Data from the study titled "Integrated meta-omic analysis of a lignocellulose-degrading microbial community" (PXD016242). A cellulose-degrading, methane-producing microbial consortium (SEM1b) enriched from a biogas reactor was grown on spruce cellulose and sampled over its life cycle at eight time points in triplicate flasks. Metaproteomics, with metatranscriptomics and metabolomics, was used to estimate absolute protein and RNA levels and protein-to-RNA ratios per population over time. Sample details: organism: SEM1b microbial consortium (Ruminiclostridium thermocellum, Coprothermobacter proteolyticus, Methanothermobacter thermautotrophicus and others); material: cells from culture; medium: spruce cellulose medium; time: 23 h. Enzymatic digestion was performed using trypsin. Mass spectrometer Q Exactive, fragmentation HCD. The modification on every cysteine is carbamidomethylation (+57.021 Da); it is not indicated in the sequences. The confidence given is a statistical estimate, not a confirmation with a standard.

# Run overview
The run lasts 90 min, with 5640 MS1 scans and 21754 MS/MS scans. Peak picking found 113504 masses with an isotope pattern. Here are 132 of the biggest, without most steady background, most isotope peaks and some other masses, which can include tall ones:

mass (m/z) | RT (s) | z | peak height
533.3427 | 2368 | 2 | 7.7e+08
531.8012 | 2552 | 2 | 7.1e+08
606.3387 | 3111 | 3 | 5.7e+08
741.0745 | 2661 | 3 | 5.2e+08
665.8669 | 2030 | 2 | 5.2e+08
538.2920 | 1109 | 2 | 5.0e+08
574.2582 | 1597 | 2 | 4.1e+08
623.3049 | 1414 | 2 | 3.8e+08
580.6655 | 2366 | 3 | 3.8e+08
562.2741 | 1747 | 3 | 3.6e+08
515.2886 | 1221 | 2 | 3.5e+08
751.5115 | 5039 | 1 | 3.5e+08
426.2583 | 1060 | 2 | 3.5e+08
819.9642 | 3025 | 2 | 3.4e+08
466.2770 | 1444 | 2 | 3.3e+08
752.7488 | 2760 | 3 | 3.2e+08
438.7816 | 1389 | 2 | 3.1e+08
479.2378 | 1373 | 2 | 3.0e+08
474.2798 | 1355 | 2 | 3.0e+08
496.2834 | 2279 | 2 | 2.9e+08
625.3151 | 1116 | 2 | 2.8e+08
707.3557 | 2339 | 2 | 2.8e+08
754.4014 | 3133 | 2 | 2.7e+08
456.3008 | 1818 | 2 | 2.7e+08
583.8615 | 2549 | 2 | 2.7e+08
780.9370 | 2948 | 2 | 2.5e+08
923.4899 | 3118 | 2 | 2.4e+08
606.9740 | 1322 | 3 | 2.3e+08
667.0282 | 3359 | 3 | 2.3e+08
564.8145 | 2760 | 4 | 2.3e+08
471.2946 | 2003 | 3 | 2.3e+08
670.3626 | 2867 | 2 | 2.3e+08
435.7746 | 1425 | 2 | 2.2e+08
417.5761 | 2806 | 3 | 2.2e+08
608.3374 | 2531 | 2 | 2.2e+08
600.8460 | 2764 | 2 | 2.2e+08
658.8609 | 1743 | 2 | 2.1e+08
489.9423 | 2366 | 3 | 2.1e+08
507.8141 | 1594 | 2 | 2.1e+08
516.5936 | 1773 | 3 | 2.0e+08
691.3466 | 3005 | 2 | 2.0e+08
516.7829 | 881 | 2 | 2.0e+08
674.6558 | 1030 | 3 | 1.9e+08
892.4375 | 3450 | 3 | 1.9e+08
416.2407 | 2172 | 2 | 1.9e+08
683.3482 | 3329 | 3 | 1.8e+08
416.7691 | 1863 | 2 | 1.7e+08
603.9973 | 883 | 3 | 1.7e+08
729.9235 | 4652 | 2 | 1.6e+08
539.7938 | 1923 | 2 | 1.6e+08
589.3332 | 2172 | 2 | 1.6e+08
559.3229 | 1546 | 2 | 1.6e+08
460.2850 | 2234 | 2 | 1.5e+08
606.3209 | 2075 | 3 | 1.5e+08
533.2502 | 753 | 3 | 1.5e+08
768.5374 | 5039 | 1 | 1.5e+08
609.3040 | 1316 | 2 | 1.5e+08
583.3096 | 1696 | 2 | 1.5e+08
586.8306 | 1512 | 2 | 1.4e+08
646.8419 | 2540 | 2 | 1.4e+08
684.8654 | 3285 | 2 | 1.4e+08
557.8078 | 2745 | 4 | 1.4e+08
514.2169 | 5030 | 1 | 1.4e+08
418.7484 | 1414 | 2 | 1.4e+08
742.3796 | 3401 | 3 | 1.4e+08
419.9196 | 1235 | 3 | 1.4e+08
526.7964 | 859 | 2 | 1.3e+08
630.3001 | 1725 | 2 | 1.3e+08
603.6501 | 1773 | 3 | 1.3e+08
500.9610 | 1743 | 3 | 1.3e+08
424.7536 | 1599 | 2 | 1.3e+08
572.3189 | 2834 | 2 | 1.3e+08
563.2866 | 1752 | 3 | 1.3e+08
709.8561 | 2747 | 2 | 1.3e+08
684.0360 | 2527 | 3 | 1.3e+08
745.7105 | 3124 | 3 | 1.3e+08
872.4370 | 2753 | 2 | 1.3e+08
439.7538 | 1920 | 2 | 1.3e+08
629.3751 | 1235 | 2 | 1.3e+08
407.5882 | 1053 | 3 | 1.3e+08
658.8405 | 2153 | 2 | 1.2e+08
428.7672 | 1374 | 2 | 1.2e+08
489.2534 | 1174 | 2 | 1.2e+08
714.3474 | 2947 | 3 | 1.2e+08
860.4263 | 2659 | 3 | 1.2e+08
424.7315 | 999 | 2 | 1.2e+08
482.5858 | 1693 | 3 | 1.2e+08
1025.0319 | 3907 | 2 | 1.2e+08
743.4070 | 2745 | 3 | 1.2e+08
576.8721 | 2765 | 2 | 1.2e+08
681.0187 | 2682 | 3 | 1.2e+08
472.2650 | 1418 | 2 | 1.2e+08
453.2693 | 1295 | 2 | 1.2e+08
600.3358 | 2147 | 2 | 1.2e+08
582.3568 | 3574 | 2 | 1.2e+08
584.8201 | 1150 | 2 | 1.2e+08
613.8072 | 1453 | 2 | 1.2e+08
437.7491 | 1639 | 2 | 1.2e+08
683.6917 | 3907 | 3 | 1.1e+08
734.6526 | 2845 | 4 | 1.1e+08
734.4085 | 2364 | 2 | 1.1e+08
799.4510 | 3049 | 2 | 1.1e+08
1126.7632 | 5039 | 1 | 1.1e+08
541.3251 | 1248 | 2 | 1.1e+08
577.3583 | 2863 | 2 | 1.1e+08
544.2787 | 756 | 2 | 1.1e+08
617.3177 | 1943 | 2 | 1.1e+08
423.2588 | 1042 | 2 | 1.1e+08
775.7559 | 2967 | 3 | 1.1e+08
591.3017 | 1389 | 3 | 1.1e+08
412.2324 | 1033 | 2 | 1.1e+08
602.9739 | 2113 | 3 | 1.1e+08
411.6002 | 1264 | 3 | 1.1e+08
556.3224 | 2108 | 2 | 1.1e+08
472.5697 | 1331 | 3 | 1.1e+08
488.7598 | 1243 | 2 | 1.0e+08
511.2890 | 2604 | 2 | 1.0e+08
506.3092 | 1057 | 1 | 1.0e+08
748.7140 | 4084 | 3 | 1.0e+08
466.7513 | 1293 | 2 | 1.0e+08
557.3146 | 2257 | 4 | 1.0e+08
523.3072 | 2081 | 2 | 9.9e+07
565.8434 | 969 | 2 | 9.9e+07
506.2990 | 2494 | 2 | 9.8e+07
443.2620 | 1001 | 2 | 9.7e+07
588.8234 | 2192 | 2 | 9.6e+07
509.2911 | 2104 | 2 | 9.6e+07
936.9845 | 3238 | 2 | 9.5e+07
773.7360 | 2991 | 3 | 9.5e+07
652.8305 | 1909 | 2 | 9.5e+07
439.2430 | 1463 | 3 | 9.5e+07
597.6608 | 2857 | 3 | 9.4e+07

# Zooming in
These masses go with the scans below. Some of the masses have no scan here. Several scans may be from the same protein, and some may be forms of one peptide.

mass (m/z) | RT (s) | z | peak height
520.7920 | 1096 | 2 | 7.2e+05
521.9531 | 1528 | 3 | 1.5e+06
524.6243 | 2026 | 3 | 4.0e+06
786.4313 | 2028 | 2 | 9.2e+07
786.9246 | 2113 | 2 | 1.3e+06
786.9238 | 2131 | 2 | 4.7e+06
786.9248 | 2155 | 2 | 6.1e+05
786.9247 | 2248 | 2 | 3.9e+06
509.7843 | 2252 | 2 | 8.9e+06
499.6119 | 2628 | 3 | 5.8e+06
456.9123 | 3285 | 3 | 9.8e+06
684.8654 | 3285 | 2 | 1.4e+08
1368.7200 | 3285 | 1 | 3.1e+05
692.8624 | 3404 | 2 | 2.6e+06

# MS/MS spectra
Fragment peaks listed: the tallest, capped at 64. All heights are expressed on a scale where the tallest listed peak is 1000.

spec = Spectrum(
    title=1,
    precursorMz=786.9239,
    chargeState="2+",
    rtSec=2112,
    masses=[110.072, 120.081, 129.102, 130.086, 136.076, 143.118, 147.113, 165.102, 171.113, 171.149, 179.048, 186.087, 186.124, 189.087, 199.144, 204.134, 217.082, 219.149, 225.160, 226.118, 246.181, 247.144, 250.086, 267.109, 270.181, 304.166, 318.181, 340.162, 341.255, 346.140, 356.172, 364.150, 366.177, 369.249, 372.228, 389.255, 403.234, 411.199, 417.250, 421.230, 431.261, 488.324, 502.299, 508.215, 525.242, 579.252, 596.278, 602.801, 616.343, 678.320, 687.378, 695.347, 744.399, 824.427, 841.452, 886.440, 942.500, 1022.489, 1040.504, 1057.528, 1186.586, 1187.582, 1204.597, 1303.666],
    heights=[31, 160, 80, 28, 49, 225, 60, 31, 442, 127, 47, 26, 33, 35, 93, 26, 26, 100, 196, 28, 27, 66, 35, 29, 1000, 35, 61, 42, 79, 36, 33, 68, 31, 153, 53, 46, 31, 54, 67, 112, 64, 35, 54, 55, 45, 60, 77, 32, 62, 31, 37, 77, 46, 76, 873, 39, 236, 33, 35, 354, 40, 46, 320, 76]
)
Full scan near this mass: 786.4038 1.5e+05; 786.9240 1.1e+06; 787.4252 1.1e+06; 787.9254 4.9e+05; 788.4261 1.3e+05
Annotated peaks: y1 = 147.113; y2 = 246.181; y4 = 431.261; y5 = 502.299; y6 = 616.343; y7 = 687.378; y8 = 744.399; y9 = 841.452; y9^2 = 421.230; y10 = 942.500; y11 = 1057.528; y12 = 1204.597; y12^2 = 602.801; y13 = 1303.666; b2 = 171.113; b3 = 270.181; b4 = 369.249; y1-18 = 129.102; y1-17 = 130.086; y9-17 = 824.427; y11-17 = 1040.504; y12-18 = 1186.586; a2 = 143.118; a4 = 341.255; int(VV-28) = 171.149; int(AN) = 186.087; int(N[+0.9840]T-28) = 189.087; int(VV) = 199.144; int(N[+0.9840]T) = 217.082; int(VF-28) = 219.149; int(PGA) = 226.118; int(VF) = 247.144; int(PGAN) = 340.162; int(FN[+0.9840]T-18) = 346.140; int(FN[+0.9840]T) = 364.150; int(PGANA) = 411.199; int(PGANAN) = 525.242; immonium F = 120.081; y12-18 M+1 = 1187.582
Likeliest peptide: GIVVFN[+0.9840]TPGANANAVK
Reliability: 99%
Close rivals: none

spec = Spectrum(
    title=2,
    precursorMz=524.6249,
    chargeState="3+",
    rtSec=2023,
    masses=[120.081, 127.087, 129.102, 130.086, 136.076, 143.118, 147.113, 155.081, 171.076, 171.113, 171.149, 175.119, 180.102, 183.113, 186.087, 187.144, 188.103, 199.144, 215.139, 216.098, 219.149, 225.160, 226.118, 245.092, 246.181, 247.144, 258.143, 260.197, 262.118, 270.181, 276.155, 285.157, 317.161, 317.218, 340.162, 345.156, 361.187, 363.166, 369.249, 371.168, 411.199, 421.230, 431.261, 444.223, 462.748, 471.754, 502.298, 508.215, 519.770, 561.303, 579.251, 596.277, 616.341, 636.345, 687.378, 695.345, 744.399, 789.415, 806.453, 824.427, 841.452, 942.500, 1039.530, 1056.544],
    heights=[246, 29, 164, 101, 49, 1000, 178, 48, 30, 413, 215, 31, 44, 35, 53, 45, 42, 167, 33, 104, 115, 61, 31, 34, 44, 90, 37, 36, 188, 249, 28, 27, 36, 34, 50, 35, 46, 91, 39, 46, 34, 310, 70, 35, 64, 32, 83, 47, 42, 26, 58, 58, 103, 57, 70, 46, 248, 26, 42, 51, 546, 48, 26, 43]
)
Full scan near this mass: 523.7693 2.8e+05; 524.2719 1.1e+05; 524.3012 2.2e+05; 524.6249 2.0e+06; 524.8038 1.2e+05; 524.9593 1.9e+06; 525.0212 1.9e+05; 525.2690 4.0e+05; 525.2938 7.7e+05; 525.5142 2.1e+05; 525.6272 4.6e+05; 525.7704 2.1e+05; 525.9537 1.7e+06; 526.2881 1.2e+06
Against scan 1, the neutral mass is about 0.98 Da lighter. Shared peaks include that scan's y4, y5, y6, y7, y8, y9, y9^2 and y10. Moved by the same mass: that scan's y11 to 1056.544.
Annotated peaks: y1 = 147.113; y2 = 246.181; y3 = 317.218; y4 = 431.261; y5 = 502.298; y6 = 616.341; y7 = 687.378; y8 = 744.399; y9 = 841.452; y9^2 = 421.230; y10 = 942.500; y10^2 = 471.754; y11 = 1056.544; b2 = 171.113; b3 = 270.181; b4 = 369.249; y1-18 = 129.102; y1-17 = 130.086; y9-17 = 824.427; y10-18^2 = 462.748; y11-18^2 = 519.770; a2 = 143.118; int(PG-28) = 127.087; int(PG) = 155.081; int(VV-28) = 171.149; int(AN) = 186.087; int(NT-28) = 188.103; int(VV) = 199.144; int(NT) = 216.098; int(VF-28) = 219.149; int(PGA) = 226.118; int(VF) = 247.144; int(FN) = 262.118; int(NAV) = 285.157; int(PGAN) = 340.162; int(FNT-18) = 345.156; int(VFN) = 361.187; int(FNT) = 363.166; int(ANAN) = 371.168; int(PGANA) = 411.199; immonium F = 120.081
Likeliest peptide: GIVVFNTPGANANAVK
Reliability: 99%
Close rivals: none

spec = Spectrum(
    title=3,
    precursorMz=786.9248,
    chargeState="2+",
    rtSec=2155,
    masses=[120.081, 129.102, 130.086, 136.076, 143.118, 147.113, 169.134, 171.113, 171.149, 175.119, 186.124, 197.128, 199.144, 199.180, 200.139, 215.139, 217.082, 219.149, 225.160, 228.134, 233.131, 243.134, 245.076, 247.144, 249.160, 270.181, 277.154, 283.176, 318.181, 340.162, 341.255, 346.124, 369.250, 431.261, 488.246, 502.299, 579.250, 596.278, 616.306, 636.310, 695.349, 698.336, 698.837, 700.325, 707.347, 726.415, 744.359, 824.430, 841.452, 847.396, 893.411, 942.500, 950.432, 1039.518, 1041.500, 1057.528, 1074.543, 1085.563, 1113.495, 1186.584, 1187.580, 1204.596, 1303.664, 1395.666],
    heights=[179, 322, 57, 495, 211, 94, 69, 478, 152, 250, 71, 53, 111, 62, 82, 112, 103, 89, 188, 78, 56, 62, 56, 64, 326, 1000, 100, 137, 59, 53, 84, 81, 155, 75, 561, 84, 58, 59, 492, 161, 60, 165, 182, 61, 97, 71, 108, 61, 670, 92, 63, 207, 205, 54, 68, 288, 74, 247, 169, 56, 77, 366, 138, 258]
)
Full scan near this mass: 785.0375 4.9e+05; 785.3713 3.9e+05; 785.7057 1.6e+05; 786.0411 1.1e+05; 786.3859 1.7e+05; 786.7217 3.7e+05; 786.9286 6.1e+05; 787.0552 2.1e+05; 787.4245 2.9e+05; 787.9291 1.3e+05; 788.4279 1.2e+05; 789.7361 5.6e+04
Same precursor as scan 1. The peaks in common include that scan's y1, y4, y5, y9, y10, y11, y12 and y13.
Annotated peaks: y1 = 147.113; y4 = 431.261; y5 = 502.299; y9 = 841.452; y10 = 942.500; y11 = 1057.528; y12 = 1204.596; y13 = 1303.664; b2 = 171.113; b3 = 270.181; b4 = 369.250; y1-18 = 129.102; y1-17 = 130.086; y9-17 = 824.430; y11-18 = 1039.518; y12-18 = 1186.584; a2 = 143.118; a4 = 341.255; int(PGAN) = 340.162; immonium F = 120.081; y12-18 M+1 = 1187.580
Likeliest peptide: GIVVFN[+0.9840]TPGANANAVK
Reliability: 99%
Close rivals: none

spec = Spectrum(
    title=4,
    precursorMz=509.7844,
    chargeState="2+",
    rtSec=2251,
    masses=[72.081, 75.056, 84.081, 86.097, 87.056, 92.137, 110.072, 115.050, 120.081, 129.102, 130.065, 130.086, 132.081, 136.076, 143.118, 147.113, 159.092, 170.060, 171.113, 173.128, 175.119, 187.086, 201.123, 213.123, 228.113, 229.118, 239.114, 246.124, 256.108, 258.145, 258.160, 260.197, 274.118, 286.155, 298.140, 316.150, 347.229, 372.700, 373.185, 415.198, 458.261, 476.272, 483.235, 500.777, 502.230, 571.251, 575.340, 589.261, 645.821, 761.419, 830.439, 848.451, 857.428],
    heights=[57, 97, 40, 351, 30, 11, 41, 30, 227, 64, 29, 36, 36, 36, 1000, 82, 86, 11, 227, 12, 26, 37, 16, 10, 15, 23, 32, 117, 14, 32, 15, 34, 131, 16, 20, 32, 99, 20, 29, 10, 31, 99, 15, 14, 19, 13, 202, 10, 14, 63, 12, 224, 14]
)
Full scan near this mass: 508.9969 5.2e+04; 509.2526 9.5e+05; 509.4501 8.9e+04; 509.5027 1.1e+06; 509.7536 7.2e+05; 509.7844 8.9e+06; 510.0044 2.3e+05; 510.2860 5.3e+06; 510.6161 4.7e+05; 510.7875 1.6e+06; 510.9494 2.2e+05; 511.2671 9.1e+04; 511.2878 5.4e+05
Annotated peaks: y1 = 147.113; y2 = 260.197; y3 = 347.229; y4 = 476.272; y5 = 575.340; y6 = 761.419; y7 = 848.451; b2 = 171.113; b3 = 258.145; y1-18 = 129.102; y1-17 = 130.086; y4-18 = 458.261; y6-17^2 = 372.700; y7-18 = 830.439; a2 = 143.118; parent-18^2 = 500.777; int(IS-28) = 173.128; int(IS) = 201.123; int(VQ[+0.9840]) = 229.118; int(SW-28) = 246.124; int(SW-18) = 256.108; int(WV-28) = 258.160; int(SW) = 274.118; int(WV) = 286.155; int(VQ[+0.9840]S-18) = 298.140; int(VQ[+0.9840]S) = 316.150; int(SWV) = 373.185; int(WVQ[+0.9840]) = 415.198; int(SWVQ[+0.9840]) = 502.230; immonium V = 72.081; immonium K-17 = 84.081; immonium L/I = 86.097; immonium W = 159.092
Likeliest peptide: GISWVQ[+0.9840]SLK
Reliability: 99%
Close rivals: none

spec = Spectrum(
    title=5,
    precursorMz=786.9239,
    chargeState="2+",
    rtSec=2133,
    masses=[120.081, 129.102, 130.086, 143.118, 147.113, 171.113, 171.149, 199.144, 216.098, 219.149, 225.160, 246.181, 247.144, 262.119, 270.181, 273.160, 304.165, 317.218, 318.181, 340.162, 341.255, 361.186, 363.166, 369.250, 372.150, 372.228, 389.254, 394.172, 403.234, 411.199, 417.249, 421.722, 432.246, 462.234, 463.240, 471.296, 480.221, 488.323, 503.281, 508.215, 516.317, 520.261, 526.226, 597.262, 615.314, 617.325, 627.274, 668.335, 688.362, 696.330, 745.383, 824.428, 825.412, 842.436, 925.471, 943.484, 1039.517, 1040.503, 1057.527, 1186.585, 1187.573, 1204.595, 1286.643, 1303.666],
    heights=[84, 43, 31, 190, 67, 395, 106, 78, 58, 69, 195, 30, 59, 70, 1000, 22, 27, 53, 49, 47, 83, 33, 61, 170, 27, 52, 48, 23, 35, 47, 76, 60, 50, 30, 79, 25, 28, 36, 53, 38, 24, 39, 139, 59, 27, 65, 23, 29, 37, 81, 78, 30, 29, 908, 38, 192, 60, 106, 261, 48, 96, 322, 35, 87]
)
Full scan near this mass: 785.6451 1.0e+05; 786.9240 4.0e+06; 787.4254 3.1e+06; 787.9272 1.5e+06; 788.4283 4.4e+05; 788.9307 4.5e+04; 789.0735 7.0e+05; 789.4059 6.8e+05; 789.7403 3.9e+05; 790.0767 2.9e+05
The same precursor as scan 1 and at about the same time. A modification may sit on another residue here, which would move the fragments between the two sites. Shared peaks include scan 1's b2, b3, b4, y1, y2, y11, y12 and y13.
Annotated peaks: y1 = 147.113; y2 = 246.181; y3 = 317.218; y4 = 432.246; y5 = 503.281; y6 = 617.325; y7 = 688.362; y8 = 745.383; y9 = 842.436; y9^2 = 421.722; y10 = 943.484; y11 = 1057.527; y12 = 1204.595; y13 = 1303.666; b2 = 171.113; b3 = 270.181; b4 = 369.250; b5 = 516.317; y1-18 = 129.102; y1-17 = 130.086; y9-17 = 825.412; y10-18 = 925.471; y10-18^2 = 463.240; y11-18 = 1039.517; y11-17 = 1040.503; y11-18^2 = 520.261; y12-18 = 1186.585; y12-17 = 1187.573; y13-17 = 1286.643; a2 = 143.118; a4 = 341.255; a5 = 488.323; int(VV-28) = 171.149; int(VV) = 199.144; int(NT) = 216.098; int(VF-28) = 219.149; int(VF) = 247.144; int(FN) = 262.119; int(PGAN) = 340.162; int(VFN) = 361.186; int(FNT) = 363.166; int(ANAN[+0.9840]) = 372.150; int(PGANA) = 411.199; int(VFNT) = 462.234; int(PGANAN[+0.9840]) = 526.226; immonium F = 120.081
Likeliest peptide: GIVVFNTPGANAN[+0.9840]AVK
Reliability: 99%
Close rivals: none

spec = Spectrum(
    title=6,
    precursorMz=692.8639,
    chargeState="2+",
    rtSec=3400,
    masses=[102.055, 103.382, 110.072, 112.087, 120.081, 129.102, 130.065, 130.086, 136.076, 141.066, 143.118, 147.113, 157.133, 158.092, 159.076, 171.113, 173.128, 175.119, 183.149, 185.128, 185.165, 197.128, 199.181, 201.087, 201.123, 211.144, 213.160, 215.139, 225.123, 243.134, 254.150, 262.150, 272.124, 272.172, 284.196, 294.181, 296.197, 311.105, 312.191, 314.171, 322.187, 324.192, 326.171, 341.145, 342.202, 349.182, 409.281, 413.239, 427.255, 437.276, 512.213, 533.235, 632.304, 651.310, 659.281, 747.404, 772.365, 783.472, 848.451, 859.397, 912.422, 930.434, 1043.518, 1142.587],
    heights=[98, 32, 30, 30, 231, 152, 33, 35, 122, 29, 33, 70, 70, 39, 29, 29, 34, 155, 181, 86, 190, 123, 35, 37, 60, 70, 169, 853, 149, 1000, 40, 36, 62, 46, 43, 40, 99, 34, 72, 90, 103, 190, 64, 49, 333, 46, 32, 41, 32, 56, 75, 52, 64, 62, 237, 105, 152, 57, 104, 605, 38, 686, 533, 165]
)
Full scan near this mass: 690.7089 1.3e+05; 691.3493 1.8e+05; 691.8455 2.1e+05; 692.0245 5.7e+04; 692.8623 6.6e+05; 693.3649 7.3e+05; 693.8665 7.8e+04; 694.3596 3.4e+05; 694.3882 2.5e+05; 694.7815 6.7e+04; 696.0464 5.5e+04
Annotated peaks: y1 = 175.119; y2 = 262.150; y3 = 349.182; y4 = 512.213; y5 = 659.281; y6 = 772.365; y7 = 859.397; y8 = 930.434; y9 = 1043.518; y10 = 1142.587; b2 = 243.134; b3 = 342.202; y1-17 = 158.092; y8-18 = 912.422; b2-18 = 225.123; b3-18 = 324.192; b4-18 = 437.276; a1 = 102.055; a2 = 215.139; int(AS-18) = 141.066; int(LA-28) = 157.133; int(AS) = 159.076; int(SL-28) = 173.128; int(LA) = 185.128; int(LV-28) = 185.165; int(SL) = 201.123; int(LV) = 213.160; int(VLA) = 284.196; int(FM[+31.9898]) = 311.105; immonium R-17 = 112.087; immonium F = 120.081
Likeliest peptide: ELVLASLFM[+31.9898]SSR
Reliability: 90%
Close rivals: none

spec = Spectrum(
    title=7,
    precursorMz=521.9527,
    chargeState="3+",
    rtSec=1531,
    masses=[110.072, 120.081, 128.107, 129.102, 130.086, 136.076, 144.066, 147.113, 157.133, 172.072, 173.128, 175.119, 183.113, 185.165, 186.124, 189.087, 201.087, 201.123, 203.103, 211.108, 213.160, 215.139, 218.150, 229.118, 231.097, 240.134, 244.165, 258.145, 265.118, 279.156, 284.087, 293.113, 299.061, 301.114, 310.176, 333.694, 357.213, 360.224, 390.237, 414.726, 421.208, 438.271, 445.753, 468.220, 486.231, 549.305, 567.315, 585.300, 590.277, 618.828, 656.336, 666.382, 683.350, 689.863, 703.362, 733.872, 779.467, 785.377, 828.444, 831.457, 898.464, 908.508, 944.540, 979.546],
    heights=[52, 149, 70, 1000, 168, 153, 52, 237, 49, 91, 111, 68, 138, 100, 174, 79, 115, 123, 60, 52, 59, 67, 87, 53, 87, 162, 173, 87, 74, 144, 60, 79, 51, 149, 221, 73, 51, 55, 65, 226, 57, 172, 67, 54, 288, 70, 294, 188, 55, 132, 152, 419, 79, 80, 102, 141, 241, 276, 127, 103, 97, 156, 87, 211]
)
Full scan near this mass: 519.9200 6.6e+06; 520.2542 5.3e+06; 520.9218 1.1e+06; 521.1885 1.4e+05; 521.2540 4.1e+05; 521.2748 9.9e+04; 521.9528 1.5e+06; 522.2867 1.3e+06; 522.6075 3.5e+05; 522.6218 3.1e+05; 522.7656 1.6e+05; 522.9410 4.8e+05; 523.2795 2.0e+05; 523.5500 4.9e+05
Annotated peaks: y1 = 147.113; y2 = 310.176; y3 = 438.271; y4 = 567.315; y5 = 666.382; y5^2 = 333.694; y6 = 779.467; y6^2 = 390.237; y7 = 908.508; y8 = 979.546; y12^2 = 689.863; b2 = 186.124; b5 = 486.231; b6 = 585.300; b7 = 656.336; b8 = 785.377; b9 = 898.464; y1-18 = 129.102; y1-17 = 130.086; y4-18 = 549.305; y7-18^2 = 445.753; b5-18 = 468.220; b12-18^2 = 618.828; int(GN) = 172.072; int(LV-28) = 185.165; int(AE) = 201.087; int(EV-28) = 201.123; int(EV-18) = 211.108; int(LV) = 213.160; int(EV) = 229.118; int(EK-18) = 240.134; int(EK) = 258.145; int(GNE) = 301.114; int(VEK) = 357.213; int(EKY) = 421.208; immonium Y = 136.076
Likeliest peptide: GKGNEVAELVEKYK
Reliability: 99%
Close rivals: none

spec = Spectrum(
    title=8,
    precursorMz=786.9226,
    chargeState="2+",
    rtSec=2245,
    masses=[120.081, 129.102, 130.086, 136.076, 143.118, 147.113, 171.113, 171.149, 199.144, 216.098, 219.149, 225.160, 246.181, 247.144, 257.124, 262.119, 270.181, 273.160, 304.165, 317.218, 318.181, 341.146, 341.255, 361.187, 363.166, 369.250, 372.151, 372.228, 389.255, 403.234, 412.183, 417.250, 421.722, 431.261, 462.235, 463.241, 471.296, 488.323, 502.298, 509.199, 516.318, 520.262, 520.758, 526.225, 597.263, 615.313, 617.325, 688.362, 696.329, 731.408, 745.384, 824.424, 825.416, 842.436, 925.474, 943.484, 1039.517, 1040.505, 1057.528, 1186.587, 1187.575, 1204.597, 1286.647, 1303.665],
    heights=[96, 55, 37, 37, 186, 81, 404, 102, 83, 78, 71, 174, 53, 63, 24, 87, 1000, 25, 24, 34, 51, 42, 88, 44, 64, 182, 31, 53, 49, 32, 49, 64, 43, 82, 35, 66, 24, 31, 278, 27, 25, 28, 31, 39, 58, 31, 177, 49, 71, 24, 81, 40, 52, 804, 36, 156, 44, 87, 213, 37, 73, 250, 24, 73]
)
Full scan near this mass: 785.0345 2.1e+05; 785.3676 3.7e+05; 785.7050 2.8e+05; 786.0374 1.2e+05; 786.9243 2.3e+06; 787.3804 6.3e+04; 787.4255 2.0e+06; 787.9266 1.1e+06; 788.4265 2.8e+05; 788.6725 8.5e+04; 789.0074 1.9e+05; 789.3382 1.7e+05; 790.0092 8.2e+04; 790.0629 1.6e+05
Same precursor as scan 1, but 2 min later. A modification may sit on another residue here, which would move the fragments between the two sites. Shared peaks include scan 1's b4, y1, y2, y4, y5, y11, y12 and y13.
Annotated peaks: y1 = 147.113; y2 = 246.181; y3 = 317.218; y4 = 431.261; y5 = 502.298; y6 = 617.325; y7 = 688.362; y8 = 745.384; y9 = 842.436; y9^2 = 421.722; y10 = 943.484; y11 = 1057.528; y12 = 1204.597; y13 = 1303.665; b2 = 171.113; b3 = 270.181; b4 = 369.250; b5 = 516.318; b7 = 731.408; y1-18 = 129.102; y1-17 = 130.086; y9-17 = 825.416; y10-18 = 925.474; y10-18^2 = 463.241; y11-18 = 1039.517; y11-17 = 1040.505; y11-18^2 = 520.262; y11-17^2 = 520.758; y12-18 = 1186.587; y12-17 = 1187.575; y13-17 = 1286.647; a2 = 143.118; a4 = 341.255; a5 = 488.323; int(VV-28) = 171.149; int(VV) = 199.144; int(NT) = 216.098; int(VF-28) = 219.149; int(VF) = 247.144; int(ANA) = 257.124; int(FN) = 262.119; int(PGAN[+0.9840]) = 341.146; int(VFN) = 361.187; int(FNT) = 363.166; int(AN[+0.9840]AN) = 372.151; int(PGAN[+0.9840]A) = 412.183; int(VFNT) = 462.235; int(PGAN[+0.9840]AN) = 526.225; immonium F = 120.081
Likeliest peptide: GIVVFNTPGAN[+0.9840]ANAVK
Reliability: 99%
Close rivals: none

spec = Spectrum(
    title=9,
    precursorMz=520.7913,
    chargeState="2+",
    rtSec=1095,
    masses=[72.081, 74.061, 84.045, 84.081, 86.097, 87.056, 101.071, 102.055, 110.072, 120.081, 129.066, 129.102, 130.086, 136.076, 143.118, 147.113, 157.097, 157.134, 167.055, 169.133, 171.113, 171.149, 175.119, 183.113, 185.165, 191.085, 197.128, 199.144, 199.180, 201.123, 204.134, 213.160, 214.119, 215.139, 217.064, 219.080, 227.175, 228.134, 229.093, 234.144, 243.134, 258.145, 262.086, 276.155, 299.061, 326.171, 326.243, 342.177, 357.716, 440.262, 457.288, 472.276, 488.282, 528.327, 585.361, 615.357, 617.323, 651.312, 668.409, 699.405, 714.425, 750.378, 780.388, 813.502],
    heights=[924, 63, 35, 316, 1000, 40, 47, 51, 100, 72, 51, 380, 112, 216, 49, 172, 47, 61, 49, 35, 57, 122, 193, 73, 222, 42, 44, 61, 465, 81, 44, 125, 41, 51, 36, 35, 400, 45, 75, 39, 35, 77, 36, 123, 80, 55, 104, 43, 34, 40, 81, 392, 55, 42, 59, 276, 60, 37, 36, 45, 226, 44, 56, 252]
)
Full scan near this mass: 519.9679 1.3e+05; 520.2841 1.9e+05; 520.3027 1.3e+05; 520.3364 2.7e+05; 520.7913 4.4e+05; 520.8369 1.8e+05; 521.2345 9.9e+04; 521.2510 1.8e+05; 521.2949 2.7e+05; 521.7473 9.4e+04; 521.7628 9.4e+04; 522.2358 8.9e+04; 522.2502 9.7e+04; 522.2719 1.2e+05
Annotated peaks: y1 = 147.113; y2 = 276.155; y4 = 472.276; y5 = 585.361; y6 = 699.405; b2 = 129.066; b3 = 228.134; b4 = 342.177; y1-18 = 129.102; y1-17 = 130.086; y2-18 = 258.145; a2 = 101.071; int(PVE) = 326.171; immonium V = 72.081; immonium E-18 = 84.045; immonium K-17 = 84.081; immonium L/I = 86.097; immonium N = 87.056; immonium E = 102.055
Likeliest peptide: AGVNNIPVEK
Reliability: 99%
Close rivals: none

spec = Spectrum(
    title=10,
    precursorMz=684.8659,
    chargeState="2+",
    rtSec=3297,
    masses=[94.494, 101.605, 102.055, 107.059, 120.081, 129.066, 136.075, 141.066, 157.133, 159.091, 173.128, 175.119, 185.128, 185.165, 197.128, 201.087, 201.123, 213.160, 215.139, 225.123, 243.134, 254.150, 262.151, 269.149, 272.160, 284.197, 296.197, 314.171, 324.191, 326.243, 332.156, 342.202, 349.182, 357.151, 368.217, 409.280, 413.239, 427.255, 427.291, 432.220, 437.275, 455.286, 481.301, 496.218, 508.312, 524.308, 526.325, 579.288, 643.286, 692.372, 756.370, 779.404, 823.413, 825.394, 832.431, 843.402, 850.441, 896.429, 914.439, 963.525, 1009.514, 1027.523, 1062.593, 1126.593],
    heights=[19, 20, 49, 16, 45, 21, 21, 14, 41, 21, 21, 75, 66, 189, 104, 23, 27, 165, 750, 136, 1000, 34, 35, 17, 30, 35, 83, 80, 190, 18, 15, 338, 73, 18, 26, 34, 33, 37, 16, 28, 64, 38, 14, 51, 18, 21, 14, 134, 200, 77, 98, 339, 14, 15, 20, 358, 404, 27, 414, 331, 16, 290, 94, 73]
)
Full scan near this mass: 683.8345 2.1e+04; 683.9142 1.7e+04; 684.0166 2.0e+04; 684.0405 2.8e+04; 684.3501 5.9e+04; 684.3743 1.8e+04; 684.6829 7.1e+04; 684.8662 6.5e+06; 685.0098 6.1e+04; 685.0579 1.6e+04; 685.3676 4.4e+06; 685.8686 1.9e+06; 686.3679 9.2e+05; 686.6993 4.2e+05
Against scan 6, this peptide measures about 16.00 Da lighter. The peaks in common include scan 6's b2, b3, y1, y2 and y3. Moved by the same mass: that scan's y4 to 496.218, y5 to 643.286, y6 to 756.370, y7 to 843.402, y8 to 914.439.
Annotated peaks: y1 = 175.119; y2 = 262.151; y3 = 349.182; y4 = 496.218; y5 = 643.286; y6 = 756.370; y7 = 843.402; y8 = 914.439; y9 = 1027.523; y10 = 1126.593; b2 = 243.134; b3 = 342.202; b4 = 455.286; b5 = 526.325; y3-17 = 332.156; y4-64 = 432.220; y5-64 = 579.288; y6-64 = 692.372; y7-64 = 779.404; y7-18 = 825.394; y8-64 = 850.441; y8-18 = 896.429; y9-64 = 963.525; y9-18 = 1009.514; y10-64 = 1062.593; b2-18 = 225.123; b3-18 = 324.191; b4-18 = 437.275; b5-18 = 508.312; a1 = 102.055; a2 = 215.139; a4 = 427.291; int(LA-28) = 157.133; int(SL-28) = 173.128; int(LA) = 185.128; int(LV-28) = 185.165; int(SL) = 201.123; int(LV) = 213.160; int(LAS-18) = 254.150; int(LAS) = 272.160; int(VLA) = 284.197; int(LVL) = 326.243; immonium F = 120.081
Likeliest peptide: ELVLASLFM[+15.9949]SSR
Reliability: 99%
Close rivals: none

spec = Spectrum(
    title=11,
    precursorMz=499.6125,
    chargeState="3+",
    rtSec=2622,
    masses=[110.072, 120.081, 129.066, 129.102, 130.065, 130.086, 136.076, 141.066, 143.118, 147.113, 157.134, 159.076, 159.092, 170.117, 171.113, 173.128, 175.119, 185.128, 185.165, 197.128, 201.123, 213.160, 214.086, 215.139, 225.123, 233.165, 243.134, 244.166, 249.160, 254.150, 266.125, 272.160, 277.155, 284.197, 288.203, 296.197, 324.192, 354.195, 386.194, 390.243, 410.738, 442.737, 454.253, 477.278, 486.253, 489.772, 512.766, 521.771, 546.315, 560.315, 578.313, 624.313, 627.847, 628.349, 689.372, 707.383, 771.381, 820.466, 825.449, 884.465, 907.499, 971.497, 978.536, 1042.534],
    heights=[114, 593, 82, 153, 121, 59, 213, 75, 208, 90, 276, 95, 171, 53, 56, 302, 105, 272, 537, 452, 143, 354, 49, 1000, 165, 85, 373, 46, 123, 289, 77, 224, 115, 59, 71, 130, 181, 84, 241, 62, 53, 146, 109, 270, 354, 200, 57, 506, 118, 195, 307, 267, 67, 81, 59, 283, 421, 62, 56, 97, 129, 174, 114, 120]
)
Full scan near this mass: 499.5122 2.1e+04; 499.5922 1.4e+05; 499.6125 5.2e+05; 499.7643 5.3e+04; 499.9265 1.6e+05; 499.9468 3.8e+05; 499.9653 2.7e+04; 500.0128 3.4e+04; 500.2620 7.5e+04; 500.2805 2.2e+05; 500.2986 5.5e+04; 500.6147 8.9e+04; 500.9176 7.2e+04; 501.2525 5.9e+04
Against scan 10, the neutral mass is about 128.10 Da heavier. Shared peaks include that scan's b2. Shifted by that mass: scan 10's y2 to 390.243 (y3 here), y3 to 477.278 (y4 here), y4 to 624.313 (y5 here), y5 to 771.381 (y6 here), y6 to 884.465 (y7 here).
Annotated peaks: y1 = 147.113; y3 = 390.243; y4 = 477.278; y5 = 624.313; y6 = 771.381; y6^2 = 386.194; y7 = 884.465; y7^2 = 442.737; y8 = 971.497; y8^2 = 486.253; y9 = 1042.534; y9^2 = 521.771; y10^2 = 578.313; y11^2 = 627.847; b2 = 243.134; y1-18 = 129.102; y1-17 = 130.086; y5-64 = 560.315; y6-64 = 707.383; y6-64^2 = 354.195; y7-64 = 820.466; y7-64^2 = 410.738; y8-64 = 907.499; y8-64^2 = 454.253; y9-64 = 978.536; y9-64^2 = 489.772; y9-18^2 = 512.766; y10-64^2 = 546.315; b2-18 = 225.123; b3-18 = 324.192; a2 = 215.139; int(AS-18) = 141.066; int(LA-28) = 157.134; int(AS) = 159.076; int(SL-28) = 173.128; int(LA) = 185.128; int(LV-28) = 185.165; int(SL) = 201.123; int(LV) = 213.160; int(LAS-18) = 254.150; int(LAS) = 272.160; int(VLA) = 284.197; immonium F = 120.081; y11^2 M+1 = 628.349
Likeliest peptide: ELVLASLFM[+15.9949]SSRK
Reliability: 99%
Close rivals: none

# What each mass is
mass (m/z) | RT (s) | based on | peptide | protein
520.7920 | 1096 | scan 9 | AGVNNIPVEK | D-3-phosphoglycerate dehydrogenase (A3DJV2)
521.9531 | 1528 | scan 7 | GKGNEVAELVEKYK | D-3-phosphoglycerate dehydrogenase (A3DJV2)
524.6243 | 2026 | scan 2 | GIVVFNTPGANANAVK | D-3-phosphoglycerate dehydrogenase (A3DJV2)
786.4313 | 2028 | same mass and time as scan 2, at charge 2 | GIVVFNTPGANANAVK | D-3-phosphoglycerate dehydrogenase (A3DJV2)
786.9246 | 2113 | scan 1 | GIVVFN[+0.9840]TPGANANAVK | D-3-phosphoglycerate dehydrogenase (A3DJV2)
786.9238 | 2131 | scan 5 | GIVVFNTPGANAN[+0.9840]AVK | D-3-phosphoglycerate dehydrogenase (A3DJV2)
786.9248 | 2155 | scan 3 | GIVVFN[+0.9840]TPGANANAVK | D-3-phosphoglycerate dehydrogenase (A3DJV2)
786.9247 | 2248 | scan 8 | GIVVFNTPGAN[+0.9840]ANAVK | D-3-phosphoglycerate dehydrogenase (A3DJV2)
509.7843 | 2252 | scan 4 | GISWVQ[+0.9840]SLK | D-3-phosphoglycerate dehydrogenase (A3DJV2)
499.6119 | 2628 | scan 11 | ELVLASLFM[+15.9949]SSRK | D-3-phosphoglycerate dehydrogenase (A3DJV2)
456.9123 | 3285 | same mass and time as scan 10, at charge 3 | ELVLASLFM[+15.9949]SSR | D-3-phosphoglycerate dehydrogenase (A3DJV2)
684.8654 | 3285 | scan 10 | ELVLASLFM[+15.9949]SSR | D-3-phosphoglycerate dehydrogenase (A3DJV2)
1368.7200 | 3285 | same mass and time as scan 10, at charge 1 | ELVLASLFM[+15.9949]SSR | D-3-phosphoglycerate dehydrogenase (A3DJV2)
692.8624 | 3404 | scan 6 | ELVLASLFM[+31.9898]SSR | D-3-phosphoglycerate dehydrogenase (A3DJV2)

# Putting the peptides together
- Scans 1, 2, 3, 4, 5, 6, 7, 8, 9, 10 and 11: 6 peptides of D-3-phosphoglycerate dehydrogenase (Cthe_3035, A3DJV2, Acetivibrio thermocellus). These scans cover residues 59-68, 73-101 and 105-127 of its 391 residues.